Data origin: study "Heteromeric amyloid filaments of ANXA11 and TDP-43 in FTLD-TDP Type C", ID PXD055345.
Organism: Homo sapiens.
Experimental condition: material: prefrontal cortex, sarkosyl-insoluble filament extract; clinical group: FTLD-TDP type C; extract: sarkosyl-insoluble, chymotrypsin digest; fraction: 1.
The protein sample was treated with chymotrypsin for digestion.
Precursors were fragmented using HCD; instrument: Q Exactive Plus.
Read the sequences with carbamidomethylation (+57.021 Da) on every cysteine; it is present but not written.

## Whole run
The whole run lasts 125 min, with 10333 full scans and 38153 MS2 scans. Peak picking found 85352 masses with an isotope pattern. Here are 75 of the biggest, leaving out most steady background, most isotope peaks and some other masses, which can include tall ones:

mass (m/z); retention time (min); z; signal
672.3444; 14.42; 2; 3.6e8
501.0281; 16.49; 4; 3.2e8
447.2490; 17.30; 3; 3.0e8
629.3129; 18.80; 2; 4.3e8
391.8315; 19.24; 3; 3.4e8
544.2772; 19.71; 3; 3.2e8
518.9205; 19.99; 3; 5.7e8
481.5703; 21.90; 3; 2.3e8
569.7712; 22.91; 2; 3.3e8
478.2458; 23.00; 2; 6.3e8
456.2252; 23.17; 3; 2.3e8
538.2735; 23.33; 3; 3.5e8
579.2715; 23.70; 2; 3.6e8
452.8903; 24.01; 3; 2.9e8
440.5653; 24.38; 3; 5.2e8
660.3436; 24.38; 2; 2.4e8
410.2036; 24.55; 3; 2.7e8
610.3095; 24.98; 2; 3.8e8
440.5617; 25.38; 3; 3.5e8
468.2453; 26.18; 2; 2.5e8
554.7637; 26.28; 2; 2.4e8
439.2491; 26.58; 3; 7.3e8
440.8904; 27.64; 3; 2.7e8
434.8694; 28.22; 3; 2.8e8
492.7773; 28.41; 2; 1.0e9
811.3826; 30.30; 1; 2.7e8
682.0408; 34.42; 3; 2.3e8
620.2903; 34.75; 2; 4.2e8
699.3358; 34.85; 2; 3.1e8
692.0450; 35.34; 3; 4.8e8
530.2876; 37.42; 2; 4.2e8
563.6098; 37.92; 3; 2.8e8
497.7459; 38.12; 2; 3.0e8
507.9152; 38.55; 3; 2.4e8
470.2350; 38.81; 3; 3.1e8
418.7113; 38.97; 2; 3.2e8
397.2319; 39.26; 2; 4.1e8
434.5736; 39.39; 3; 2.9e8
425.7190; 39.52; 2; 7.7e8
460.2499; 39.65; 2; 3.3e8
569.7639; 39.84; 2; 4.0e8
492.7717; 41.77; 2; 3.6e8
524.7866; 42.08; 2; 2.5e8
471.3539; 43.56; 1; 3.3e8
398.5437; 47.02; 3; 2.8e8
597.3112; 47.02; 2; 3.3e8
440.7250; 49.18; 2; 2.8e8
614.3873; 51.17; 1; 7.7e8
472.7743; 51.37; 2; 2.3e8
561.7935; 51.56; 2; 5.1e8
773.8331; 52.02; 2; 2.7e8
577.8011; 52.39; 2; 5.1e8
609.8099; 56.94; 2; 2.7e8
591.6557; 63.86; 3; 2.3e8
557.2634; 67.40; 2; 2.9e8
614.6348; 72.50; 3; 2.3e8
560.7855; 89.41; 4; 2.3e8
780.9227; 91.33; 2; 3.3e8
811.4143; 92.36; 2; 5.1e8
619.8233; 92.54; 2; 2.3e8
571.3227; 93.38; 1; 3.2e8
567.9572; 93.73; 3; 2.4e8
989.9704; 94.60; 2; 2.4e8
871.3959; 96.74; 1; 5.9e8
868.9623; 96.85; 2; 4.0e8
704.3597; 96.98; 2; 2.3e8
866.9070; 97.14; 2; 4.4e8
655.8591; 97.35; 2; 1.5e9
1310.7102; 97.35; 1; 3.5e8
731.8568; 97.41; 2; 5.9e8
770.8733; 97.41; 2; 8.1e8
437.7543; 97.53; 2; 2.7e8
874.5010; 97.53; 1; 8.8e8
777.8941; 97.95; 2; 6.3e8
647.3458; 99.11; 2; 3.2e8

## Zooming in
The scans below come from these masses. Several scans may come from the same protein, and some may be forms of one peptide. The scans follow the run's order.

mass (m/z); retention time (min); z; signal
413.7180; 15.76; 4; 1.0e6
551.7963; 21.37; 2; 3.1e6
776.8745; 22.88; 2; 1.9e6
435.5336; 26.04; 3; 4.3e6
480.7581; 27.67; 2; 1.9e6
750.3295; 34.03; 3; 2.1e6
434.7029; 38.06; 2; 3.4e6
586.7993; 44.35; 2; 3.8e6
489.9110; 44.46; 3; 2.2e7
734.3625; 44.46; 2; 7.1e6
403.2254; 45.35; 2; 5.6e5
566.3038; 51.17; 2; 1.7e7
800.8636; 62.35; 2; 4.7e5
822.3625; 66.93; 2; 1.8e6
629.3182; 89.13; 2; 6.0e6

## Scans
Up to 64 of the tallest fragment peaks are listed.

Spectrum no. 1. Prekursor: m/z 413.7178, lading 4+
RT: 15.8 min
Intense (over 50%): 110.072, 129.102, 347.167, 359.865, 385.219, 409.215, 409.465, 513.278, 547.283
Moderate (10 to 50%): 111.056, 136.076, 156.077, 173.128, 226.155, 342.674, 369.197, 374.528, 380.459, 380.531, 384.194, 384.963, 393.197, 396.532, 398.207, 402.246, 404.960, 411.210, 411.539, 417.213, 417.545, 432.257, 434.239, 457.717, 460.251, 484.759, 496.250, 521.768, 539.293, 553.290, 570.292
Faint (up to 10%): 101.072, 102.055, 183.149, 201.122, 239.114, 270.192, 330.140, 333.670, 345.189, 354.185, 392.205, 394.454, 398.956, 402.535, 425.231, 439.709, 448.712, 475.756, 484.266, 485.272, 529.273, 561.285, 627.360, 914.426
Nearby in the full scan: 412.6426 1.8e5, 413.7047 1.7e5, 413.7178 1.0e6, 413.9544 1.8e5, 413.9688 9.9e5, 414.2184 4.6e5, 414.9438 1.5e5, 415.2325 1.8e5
Sequence: RIDQPKETHSIGRD (confidence 99%)
From: Ester hydrolase C11orf54 (C11orf54, Q9H0W9)
Annotated peaks:
101.07 imm(Q)
102.06 imm(E)
110.07 imm(H)
173.13 internal SI-CO
201.12 internal SI
226.16 internal PK
239.11 internal TH
270.19 b2
330.14 y3-NH3
333.67 y6-H2O++
342.67 y6++
347.17 y3
369.20 b9+++
380.53 y10+++
384.19 y7-H2O++
385.22 b3
393.20 y7++
398.21 b10+++
409.22 prec-H2O++++
409.47 prec-NH3++++
425.23 b7-H2O++
434.24 b7++
448.71 y8-H2O++
457.72 y8++
460.25 y4
475.76 b8-H2O++
484.76 b8++
496.25 b4-NH3
513.28 b4
521.77 y9++
529.27 y5-H2O
547.28 y5
553.29 b9++
561.29 y10-H2O++
570.29 y10++
914.43 y8

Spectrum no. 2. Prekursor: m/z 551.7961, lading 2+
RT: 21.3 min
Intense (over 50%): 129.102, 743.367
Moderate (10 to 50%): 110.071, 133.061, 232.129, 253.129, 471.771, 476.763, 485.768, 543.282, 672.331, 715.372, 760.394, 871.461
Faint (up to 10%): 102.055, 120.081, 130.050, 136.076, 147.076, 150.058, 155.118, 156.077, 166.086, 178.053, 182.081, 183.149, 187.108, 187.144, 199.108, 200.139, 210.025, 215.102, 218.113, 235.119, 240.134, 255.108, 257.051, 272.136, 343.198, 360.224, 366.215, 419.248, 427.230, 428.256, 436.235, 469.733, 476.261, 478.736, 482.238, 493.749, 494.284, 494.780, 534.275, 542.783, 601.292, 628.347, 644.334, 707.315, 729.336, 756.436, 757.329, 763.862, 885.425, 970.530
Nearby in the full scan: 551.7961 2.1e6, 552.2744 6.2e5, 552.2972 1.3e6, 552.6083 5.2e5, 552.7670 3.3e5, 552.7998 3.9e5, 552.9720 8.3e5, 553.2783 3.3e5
Sequence: DRLSEAAKVN (confidence 99%)
From: Neurofilament heavy polypeptide (NEFH, P12036)
Annotated peaks:
102.06 imm(E)
133.06 y1
200.14 internal AK
215.10 y2-NH3
232.13 y2
255.11 b2-NH3
272.14 b2
343.20 y3-NH3
360.22 y3
427.23 b8-H2O++
436.24 b8++
476.76 b9-H2O++
485.77 b9++
494.28 y9++
543.28 prec-NH3++
601.29 b5
644.33 a6
672.33 b6
715.37 a7
743.37 b7
871.46 b8
970.53 b9

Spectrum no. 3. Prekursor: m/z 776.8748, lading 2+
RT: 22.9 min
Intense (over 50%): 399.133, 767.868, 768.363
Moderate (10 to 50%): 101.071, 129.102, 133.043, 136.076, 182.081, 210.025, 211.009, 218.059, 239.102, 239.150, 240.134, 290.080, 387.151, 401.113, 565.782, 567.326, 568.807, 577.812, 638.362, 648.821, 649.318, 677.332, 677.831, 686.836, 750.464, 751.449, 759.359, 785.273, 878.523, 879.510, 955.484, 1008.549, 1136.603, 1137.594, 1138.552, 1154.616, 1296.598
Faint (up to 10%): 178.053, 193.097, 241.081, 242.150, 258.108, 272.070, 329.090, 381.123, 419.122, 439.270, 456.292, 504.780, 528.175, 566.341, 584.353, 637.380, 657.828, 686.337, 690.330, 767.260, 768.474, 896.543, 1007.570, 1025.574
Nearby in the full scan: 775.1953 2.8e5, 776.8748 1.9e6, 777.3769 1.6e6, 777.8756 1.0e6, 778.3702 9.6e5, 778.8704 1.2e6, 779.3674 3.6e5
Sequence: QKKAQALQEECGY (confidence 99%)
From: Neurofilament heavy polypeptide (NEFH, P12036)
Annotated peaks:
101.07 a1
133.04 imm(C(cam))
136.08 imm(Y)
182.08 y1
218.06 internal CG
239.10 y2
239.15 b2-H2O
240.13 b2-NH3
242.15 internal LQ
258.11 internal QE
272.07 internal EC-H2O
290.08 internal EC
381.12 y3-H2O
387.15 internal QEE
399.13 y3
401.11 internal EEC-H2O
419.12 internal EEC
439.27 b4-NH3
456.29 b4
504.78 b9-NH3++
528.18 y4
566.34 b5-H2O
567.33 b5-NH3
568.81 b10-H2O++
577.81 b10++
584.35 b5
637.38 b6-H2O
638.36 b6-NH3
648.82 b11-H2O++
649.32 b11-NH3++
657.83 b11++
677.33 b12-H2O++
677.83 b12-NH3++
686.34 b12++
686.84 b12++ isotope
750.46 b7-H2O
751.45 b7-NH3
767.26 y6-H2O
767.87 prec-H2O++
768.36 prec-NH3++
768.47 b7
785.27 y6
878.52 b8-H2O
879.51 b8-NH3
1007.57 b9-H2O
1008.55 b9-NH3
1025.57 b9
1136.60 b10-H2O
1137.59 b10-NH3
1154.62 b10
1296.60 y11

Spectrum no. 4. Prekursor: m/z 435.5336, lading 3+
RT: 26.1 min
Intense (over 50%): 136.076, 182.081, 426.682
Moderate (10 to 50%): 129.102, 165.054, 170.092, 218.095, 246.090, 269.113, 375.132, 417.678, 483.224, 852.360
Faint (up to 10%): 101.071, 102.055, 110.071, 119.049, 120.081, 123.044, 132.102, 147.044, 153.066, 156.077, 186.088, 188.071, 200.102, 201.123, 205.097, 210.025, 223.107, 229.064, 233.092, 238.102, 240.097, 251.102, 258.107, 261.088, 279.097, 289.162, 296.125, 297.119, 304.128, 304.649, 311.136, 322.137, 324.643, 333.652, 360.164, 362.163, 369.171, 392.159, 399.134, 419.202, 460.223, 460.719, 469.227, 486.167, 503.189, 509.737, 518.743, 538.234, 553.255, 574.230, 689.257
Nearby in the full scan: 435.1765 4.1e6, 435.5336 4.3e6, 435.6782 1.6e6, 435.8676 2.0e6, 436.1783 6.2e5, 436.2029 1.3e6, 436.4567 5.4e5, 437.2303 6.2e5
Sequence: EDRHQADIASY (confidence 99%)
From: Neurofilament heavy polypeptide (NEFH, P12036)
Annotated peaks:
101.07 imm(Q)
102.06 a1
110.07 imm(H)
136.08 imm(Y)
182.08 y1
200.10 internal QA
251.10 y2-H2O
269.11 y2
322.14 y3-H2O
324.64 b5-H2O++
333.65 b5++
360.16 b6-H2O++
369.17 b6++
417.68 b7-H2O++
426.68 b7++
483.22 b8++
509.74 b9-H2O++
518.74 b9++
538.23 b4
553.26 b10-H2O++
852.36 b7

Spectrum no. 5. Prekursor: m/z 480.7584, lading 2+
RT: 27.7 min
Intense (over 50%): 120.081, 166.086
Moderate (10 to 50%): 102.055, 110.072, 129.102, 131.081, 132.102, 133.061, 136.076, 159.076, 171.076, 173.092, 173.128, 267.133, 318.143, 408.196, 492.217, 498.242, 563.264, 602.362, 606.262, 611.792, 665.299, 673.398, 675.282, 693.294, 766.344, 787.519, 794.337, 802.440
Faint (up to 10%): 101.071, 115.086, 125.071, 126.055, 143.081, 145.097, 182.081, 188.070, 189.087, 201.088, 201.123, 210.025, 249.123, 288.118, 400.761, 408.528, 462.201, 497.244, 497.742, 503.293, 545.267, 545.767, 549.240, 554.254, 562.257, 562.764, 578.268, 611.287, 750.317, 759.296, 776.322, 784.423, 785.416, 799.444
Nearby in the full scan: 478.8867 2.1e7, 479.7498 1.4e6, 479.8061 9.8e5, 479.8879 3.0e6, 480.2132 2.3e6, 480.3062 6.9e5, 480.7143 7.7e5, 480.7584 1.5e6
Sequence: SAEAVRNTL (confidence 99%)
From: Glutaminase liver isoform, mitochondrial (GLS2, Q9UI32)
Annotated peaks:
102.06 imm(E)
131.08 a2
132.10 y1
159.08 b2
288.12 b3
503.29 y4
602.36 y5
673.40 y6
784.42 y7-H2O
785.42 y7-NH3
802.44 y7

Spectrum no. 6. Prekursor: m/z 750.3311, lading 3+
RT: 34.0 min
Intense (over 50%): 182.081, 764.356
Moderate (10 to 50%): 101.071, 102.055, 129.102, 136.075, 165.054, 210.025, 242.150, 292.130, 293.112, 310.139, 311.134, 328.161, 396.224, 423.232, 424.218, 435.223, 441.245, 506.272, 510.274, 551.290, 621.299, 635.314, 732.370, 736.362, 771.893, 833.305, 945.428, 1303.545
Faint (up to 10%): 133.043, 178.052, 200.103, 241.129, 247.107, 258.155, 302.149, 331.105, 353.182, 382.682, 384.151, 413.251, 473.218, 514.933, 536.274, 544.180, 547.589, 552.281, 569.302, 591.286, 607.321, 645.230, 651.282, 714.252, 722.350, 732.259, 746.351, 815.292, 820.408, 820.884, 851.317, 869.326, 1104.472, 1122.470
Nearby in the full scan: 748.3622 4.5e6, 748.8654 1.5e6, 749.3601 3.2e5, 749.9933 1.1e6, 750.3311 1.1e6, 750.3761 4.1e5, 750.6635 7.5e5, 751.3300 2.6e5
Sequence: no confident match

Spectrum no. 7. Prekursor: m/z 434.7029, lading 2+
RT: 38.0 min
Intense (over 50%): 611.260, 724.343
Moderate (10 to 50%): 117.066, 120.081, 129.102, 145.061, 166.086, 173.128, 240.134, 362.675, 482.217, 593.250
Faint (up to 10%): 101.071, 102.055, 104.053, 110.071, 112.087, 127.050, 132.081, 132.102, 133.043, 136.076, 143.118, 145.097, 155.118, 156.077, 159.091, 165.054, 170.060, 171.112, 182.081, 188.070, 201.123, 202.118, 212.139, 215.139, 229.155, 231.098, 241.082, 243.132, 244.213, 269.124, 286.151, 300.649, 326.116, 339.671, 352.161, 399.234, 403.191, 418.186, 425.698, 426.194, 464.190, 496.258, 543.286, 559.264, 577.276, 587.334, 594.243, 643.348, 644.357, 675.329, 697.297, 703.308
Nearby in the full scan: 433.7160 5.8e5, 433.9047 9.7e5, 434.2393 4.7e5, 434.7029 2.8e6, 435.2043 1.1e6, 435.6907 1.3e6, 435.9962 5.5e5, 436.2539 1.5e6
Sequence: GSLERCF (confidence 99%)
From: Ribonucleoprotein PTB-binding 1 (RAVER1, Q8IY67)
Annotated peaks:
102.06 imm(E)
112.09 imm(R-NH3)
117.07 a2
120.08 imm(F)
127.05 b2-H2O
133.04 imm(C(cam))
145.06 b2
166.09 y1
173.13 internal SL-CO
201.12 internal SL
215.14 internal LE-CO
240.13 b3-H2O
243.13 internal LE
286.15 internal ER
326.12 y2
352.16 b6++
362.68 y5++
399.23 internal LER
425.70 prec-H2O++
482.22 y3
543.29 b5
559.26 internal LERC
593.25 y4-H2O
611.26 y4
724.34 y5

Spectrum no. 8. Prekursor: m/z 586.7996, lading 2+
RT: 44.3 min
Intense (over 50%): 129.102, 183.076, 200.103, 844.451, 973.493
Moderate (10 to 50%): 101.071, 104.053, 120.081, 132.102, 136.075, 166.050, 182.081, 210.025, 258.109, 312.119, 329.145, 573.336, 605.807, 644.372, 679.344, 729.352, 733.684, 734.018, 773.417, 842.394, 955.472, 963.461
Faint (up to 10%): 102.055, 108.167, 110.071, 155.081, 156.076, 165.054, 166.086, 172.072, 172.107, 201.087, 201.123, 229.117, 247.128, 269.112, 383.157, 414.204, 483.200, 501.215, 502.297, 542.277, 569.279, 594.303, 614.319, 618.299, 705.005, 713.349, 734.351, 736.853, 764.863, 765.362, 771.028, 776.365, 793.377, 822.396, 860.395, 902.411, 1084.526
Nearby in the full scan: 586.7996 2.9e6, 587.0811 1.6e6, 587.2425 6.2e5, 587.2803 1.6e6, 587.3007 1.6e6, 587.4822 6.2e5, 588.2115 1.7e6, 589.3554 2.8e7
Sequence: AQEAEAARVDL (confidence 99%)
From: Neurofilament heavy polypeptide (NEFH, P12036)
Annotated peaks:
101.07 imm(Q)
102.06 imm(E)
132.10 y1
172.11 a2
183.08 b2-NH3
200.10 b2
201.09 internal EA
229.12 y2-H2O
247.13 y2
258.11 internal QE
312.12 b3-NH3
329.15 b3
383.16 b4-NH3
414.20 b8++
502.30 y4
542.28 y10-H2O++
573.34 y5
644.37 y6
773.42 y7
844.45 y8
973.49 y9
1084.53 y10-NH3

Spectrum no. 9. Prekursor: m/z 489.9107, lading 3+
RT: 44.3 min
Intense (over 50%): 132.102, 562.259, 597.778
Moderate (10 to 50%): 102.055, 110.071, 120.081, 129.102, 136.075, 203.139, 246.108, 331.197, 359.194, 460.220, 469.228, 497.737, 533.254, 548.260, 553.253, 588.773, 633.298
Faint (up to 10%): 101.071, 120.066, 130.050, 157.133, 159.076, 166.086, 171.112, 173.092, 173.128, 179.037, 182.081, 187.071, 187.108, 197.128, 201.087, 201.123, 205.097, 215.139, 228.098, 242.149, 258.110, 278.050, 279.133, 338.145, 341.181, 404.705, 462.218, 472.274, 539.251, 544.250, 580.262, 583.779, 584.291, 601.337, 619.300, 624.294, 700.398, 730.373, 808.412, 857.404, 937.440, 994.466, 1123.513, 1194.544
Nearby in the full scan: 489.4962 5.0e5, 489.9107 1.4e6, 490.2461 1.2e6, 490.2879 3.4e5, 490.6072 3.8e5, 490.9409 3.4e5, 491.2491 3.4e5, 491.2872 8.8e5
Sequence: EAHNRSLEGEAAAL (confidence 99%)
From: Neurofilament heavy polypeptide (NEFH, P12036)
Annotated peaks:
102.06 a1
110.07 imm(H)
132.10 y1
159.08 internal EG-CO
173.09 a2
173.13 internal SL-CO
187.07 internal EG
201.09 b2
201.12 internal SL
203.14 y2
258.11 internal GEA
338.15 b3
404.71 b7++
460.22 b8-H2O++
469.23 b8++
497.74 b9++
553.25 b10-H2O++
562.26 b10++
588.77 b11-H2O++
597.78 b11++
624.29 b12-H2O++
633.30 b12++
808.41 b7
937.44 b8
994.47 b9
1123.51 b10
1194.54 b11

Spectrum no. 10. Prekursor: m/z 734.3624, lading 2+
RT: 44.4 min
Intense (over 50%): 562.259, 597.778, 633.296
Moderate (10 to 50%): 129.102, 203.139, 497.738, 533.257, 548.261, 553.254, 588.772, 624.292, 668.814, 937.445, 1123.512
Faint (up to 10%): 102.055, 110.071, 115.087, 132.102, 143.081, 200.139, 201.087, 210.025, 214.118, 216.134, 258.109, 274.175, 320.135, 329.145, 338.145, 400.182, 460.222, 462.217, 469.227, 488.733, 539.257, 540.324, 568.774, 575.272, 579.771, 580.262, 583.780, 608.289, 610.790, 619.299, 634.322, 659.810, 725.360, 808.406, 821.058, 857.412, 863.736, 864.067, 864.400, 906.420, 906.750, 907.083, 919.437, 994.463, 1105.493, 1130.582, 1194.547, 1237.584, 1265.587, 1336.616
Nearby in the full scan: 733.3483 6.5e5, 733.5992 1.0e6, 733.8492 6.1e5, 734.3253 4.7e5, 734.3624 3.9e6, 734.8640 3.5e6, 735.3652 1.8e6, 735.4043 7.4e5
Same neutral mass as scan 9, in a different charge state and at about the same time. Recurring here: scan 9's b9++, b10, b10++, b11, b11++, b12++, y1 and y2.
Sequence: EAHNRSLEGEAAAL (confidence 99%)
From: Neurofilament heavy polypeptide (NEFH, P12036)
Annotated peaks:
102.06 a1
110.07 imm(H)
115.09 internal AA-CO
132.10 y1
143.08 internal AA
201.09 b2
203.14 y2
214.12 internal AAA
258.11 internal GEA
274.18 y3
320.14 b3-H2O
329.15 internal GEAA
338.15 b3
460.22 b8-H2O++
469.23 b8++
488.73 b9-H2O++
497.74 b9++
553.25 b10-H2O++
562.26 b10++
588.77 b11-H2O++
597.78 b11++
608.29 b5
624.29 b12-H2O++
633.30 b12++
634.32 y12++
659.81 b13-H2O++
668.81 b13++
725.36 prec-H2O++
808.41 b7
919.44 b8-H2O
937.45 b8
994.46 b9
1105.49 b10-H2O
1123.51 b10
1130.58 y11
1194.55 b11
1237.58 a12
1265.59 b12
1336.62 b13

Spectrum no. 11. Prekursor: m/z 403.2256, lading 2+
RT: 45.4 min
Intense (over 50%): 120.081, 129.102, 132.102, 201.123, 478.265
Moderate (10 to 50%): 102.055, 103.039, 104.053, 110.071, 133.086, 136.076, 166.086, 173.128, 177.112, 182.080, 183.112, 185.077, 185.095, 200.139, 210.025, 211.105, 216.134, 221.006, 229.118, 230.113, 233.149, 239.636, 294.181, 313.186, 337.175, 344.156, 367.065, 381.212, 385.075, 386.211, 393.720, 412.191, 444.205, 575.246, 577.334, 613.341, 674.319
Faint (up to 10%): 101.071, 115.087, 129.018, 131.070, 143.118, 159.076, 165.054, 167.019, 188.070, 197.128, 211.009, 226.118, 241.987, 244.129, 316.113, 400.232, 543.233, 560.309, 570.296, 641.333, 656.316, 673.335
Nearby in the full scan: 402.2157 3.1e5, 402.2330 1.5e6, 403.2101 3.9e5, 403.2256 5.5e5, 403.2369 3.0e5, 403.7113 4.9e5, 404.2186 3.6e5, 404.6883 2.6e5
Sequence: EVVPSKF (confidence 90%)
From: Probable bifunctional dTTP/UTP pyrophosphatase/methyltransferase protein (ASMTL, O95671) (or a close relative)
Annotated peaks:
102.06 a1
120.08 imm(F)
166.09 y1
201.12 a2
211.11 b2-H2O
229.12 b2
239.64 y4++
294.18 y2
313.19 internal PSK
381.21 y3
478.27 y4
560.31 y5-NH3
577.33 y5

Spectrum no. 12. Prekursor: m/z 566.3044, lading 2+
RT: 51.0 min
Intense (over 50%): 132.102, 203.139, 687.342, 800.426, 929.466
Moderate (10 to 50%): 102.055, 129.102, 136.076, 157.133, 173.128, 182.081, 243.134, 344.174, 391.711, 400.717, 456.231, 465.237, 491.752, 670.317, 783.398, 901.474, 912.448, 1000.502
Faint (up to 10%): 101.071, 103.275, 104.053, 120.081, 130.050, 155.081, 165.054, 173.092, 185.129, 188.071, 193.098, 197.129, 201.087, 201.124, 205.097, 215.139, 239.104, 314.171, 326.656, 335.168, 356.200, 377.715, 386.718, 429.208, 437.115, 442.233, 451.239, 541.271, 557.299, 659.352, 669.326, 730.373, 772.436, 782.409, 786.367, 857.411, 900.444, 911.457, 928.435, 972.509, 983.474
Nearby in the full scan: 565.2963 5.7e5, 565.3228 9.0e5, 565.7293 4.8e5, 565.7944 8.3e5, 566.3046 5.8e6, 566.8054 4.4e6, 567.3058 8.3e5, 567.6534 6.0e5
Sequence: QARTTELEAL (confidence 99%)
From: Neurofilament heavy polypeptide (NEFH, P12036)
Annotated peaks:
101.07 a1
102.06 imm(E)
132.10 y1
173.09 internal EA-CO
185.13 y2-H2O
201.09 internal EA
203.14 y2
215.14 internal EL-CO
243.13 internal EL
314.17 y3-H2O
335.17 b6-H2O++
344.17 b6++
356.20 b3
391.71 b7-H2O++
400.72 b7++
456.23 b8-H2O++
465.24 b8++
491.75 b9-H2O++
541.27 b5-NH3
557.30 prec-H2O++
669.33 b6-H2O
670.32 b6-NH3
687.34 b6
782.41 b7-H2O
783.40 b7-NH3
800.43 b7
901.47 a8
911.46 b8-H2O
912.45 b8-NH3
929.47 b8
972.51 a9
983.47 b9-NH3
1000.50 b9

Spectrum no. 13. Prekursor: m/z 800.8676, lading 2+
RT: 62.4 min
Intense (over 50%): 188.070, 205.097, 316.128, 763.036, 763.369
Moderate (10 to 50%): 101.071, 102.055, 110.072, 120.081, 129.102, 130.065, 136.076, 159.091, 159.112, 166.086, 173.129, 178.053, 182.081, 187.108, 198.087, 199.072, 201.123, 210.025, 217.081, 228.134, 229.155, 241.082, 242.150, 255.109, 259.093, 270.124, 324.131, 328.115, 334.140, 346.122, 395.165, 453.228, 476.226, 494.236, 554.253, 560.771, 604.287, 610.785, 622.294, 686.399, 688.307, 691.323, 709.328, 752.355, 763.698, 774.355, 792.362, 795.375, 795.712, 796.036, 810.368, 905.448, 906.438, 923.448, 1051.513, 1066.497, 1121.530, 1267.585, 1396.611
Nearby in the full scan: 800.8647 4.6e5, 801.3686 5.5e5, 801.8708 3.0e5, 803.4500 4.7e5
Sequence: EGHAVQSTLQSEEW (confidence 99%)
From: Neurofilament heavy polypeptide (NEFH, P12036)
Annotated peaks:
101.07 imm(Q)
102.06 a1
110.07 imm(H)
159.09 imm(W)
199.07 internal SE-H2O
205.10 y1
217.08 internal SE
228.13 internal VQ
241.08 internal EE-H2O
242.15 internal LQ
259.09 internal EE
316.13 y2-H2O
324.13 b3
328.12 internal SEE-H2O
334.14 y2
346.12 internal SEE
395.17 b4
453.23 b9-H2O++
476.23 b5-H2O
494.24 b5
560.77 b11-H2O++
604.29 b6-H2O
622.29 b6
691.32 b7-H2O
709.33 b7
792.36 prec-NH3++
810.37 b8
905.45 b9-H2O
906.44 b9-NH3
923.45 b9
1051.51 b10
1121.53 b11-NH3
1267.59 b12
1396.61 b13

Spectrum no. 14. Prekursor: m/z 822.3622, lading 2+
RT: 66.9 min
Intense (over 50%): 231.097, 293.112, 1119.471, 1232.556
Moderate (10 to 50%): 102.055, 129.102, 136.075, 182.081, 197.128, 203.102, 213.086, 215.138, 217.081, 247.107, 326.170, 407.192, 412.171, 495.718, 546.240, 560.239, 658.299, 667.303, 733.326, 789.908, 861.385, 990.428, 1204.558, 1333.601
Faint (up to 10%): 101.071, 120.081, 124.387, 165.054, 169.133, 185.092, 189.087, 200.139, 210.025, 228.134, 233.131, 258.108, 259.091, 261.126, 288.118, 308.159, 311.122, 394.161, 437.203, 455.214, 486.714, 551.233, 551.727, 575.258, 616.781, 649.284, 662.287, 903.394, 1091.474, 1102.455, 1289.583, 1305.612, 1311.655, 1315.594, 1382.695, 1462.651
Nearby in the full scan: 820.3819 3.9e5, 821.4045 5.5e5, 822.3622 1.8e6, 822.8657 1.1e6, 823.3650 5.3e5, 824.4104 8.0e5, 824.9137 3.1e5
Sequence: TDAMRSAQEEITEY (confidence 99%)
From: Neurofilament heavy polypeptide (NEFH, P12036)
Annotated peaks:
101.07 imm(Q)
102.06 imm(E)
136.08 imm(Y)
182.08 y1
189.09 a2
197.13 internal IT-H2O
203.10 internal TE-CO
213.09 internal TE-H2O
215.14 internal IT
217.08 b2
231.10 internal TE
258.11 internal QE
259.09 internal EE
288.12 b3
293.11 y2-H2O
311.12 y2
394.16 y3-H2O
412.17 y3
486.71 b9-H2O++
495.72 b9++
551.23 b10-H2O++
551.73 b10-NH3++
560.24 b10++
575.26 b5
616.78 b11++
658.30 b12-H2O++
662.29 b6
667.30 b12++
733.33 b7
861.39 b8
990.43 b9
1091.47 a10
1119.47 b10
1204.56 a11
1232.56 b11
1305.61 a12
1315.59 b12-H2O
1333.60 b12
1462.65 b13

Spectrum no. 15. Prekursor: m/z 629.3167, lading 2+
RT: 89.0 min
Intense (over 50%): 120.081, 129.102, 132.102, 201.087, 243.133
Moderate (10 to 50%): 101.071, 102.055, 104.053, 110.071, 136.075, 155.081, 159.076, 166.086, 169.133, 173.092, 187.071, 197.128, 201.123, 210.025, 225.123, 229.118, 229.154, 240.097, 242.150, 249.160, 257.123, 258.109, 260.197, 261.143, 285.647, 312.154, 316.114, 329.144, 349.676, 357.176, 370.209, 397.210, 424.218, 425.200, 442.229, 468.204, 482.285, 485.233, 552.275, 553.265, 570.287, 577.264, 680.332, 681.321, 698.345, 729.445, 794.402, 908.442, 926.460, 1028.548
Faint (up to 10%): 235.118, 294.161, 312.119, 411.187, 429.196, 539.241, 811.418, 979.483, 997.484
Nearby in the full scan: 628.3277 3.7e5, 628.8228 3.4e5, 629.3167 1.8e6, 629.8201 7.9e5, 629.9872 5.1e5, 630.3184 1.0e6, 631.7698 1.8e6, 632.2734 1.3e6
Sequence: QEAIQQLDAEL (confidence 99%)
From: Neurofilament heavy polypeptide (NEFH, P12036)
Annotated peaks:
101.07 a1
102.06 imm(E)
132.10 y1
159.08 internal DA-CO
173.09 internal EA-CO
187.07 internal DA
201.09 internal EA
201.12 internal LD-CO
229.12 internal LD
240.10 b2-H2O
242.15 internal IQ
243.13 y2-H2O
257.12 internal QQ
258.11 b2
261.14 y2
312.12 b3-NH3
316.11 internal DAE
329.14 b3
357.18 internal QLD
370.21 internal IQQ
424.22 b4-H2O
425.20 b4-NH3
429.20 y4-H2O
442.23 b4
485.23 internal QQLD
552.28 b5-H2O
553.27 b5-NH3
570.29 b5
680.33 b6-H2O
681.32 b6-NH3
698.35 b6
794.40 b7-NH3
811.42 b7
908.44 b8-H2O
926.46 b8
979.48 b9-H2O
997.48 b9

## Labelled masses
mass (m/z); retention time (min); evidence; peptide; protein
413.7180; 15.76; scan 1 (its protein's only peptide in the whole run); RIDQPKETHSIGRD; C11orf54 (rests on one peptide)
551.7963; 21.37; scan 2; DRLSEAAKVN; NEFH
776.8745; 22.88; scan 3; QKKAQALQEECGY; NEFH
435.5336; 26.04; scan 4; EDRHQADIASY; NEFH
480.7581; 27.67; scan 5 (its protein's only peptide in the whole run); SAEAVRNTL; GLS2 (rests on one peptide)
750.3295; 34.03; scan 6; unassigned; -
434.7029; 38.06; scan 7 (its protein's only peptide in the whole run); GSLERCF; RAVER1 (rests on one peptide)
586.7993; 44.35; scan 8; AQEAEAARVDL; NEFH
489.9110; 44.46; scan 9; EAHNRSLEGEAAAL; NEFH
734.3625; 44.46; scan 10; EAHNRSLEGEAAAL; NEFH
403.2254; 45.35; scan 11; EVVPSKF; ASMTL (or a close relative)
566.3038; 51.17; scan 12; QARTTELEAL; NEFH
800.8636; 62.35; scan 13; EGHAVQSTLQSEEW; NEFH
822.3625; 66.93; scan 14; TDAMRSAQEEITEY; NEFH
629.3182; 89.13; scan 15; QEAIQQLDAEL; NEFH

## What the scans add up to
- Scans 2, 3, 4, 8, 9, 10, 12, 13, 14 and 15: 9 peptides of Neurofilament heavy polypeptide (NEFH, P12036). These scans cover residues 119-132, 206-229, 279-292, 298-321, 326-335 and 350-371 of its 1020 residues.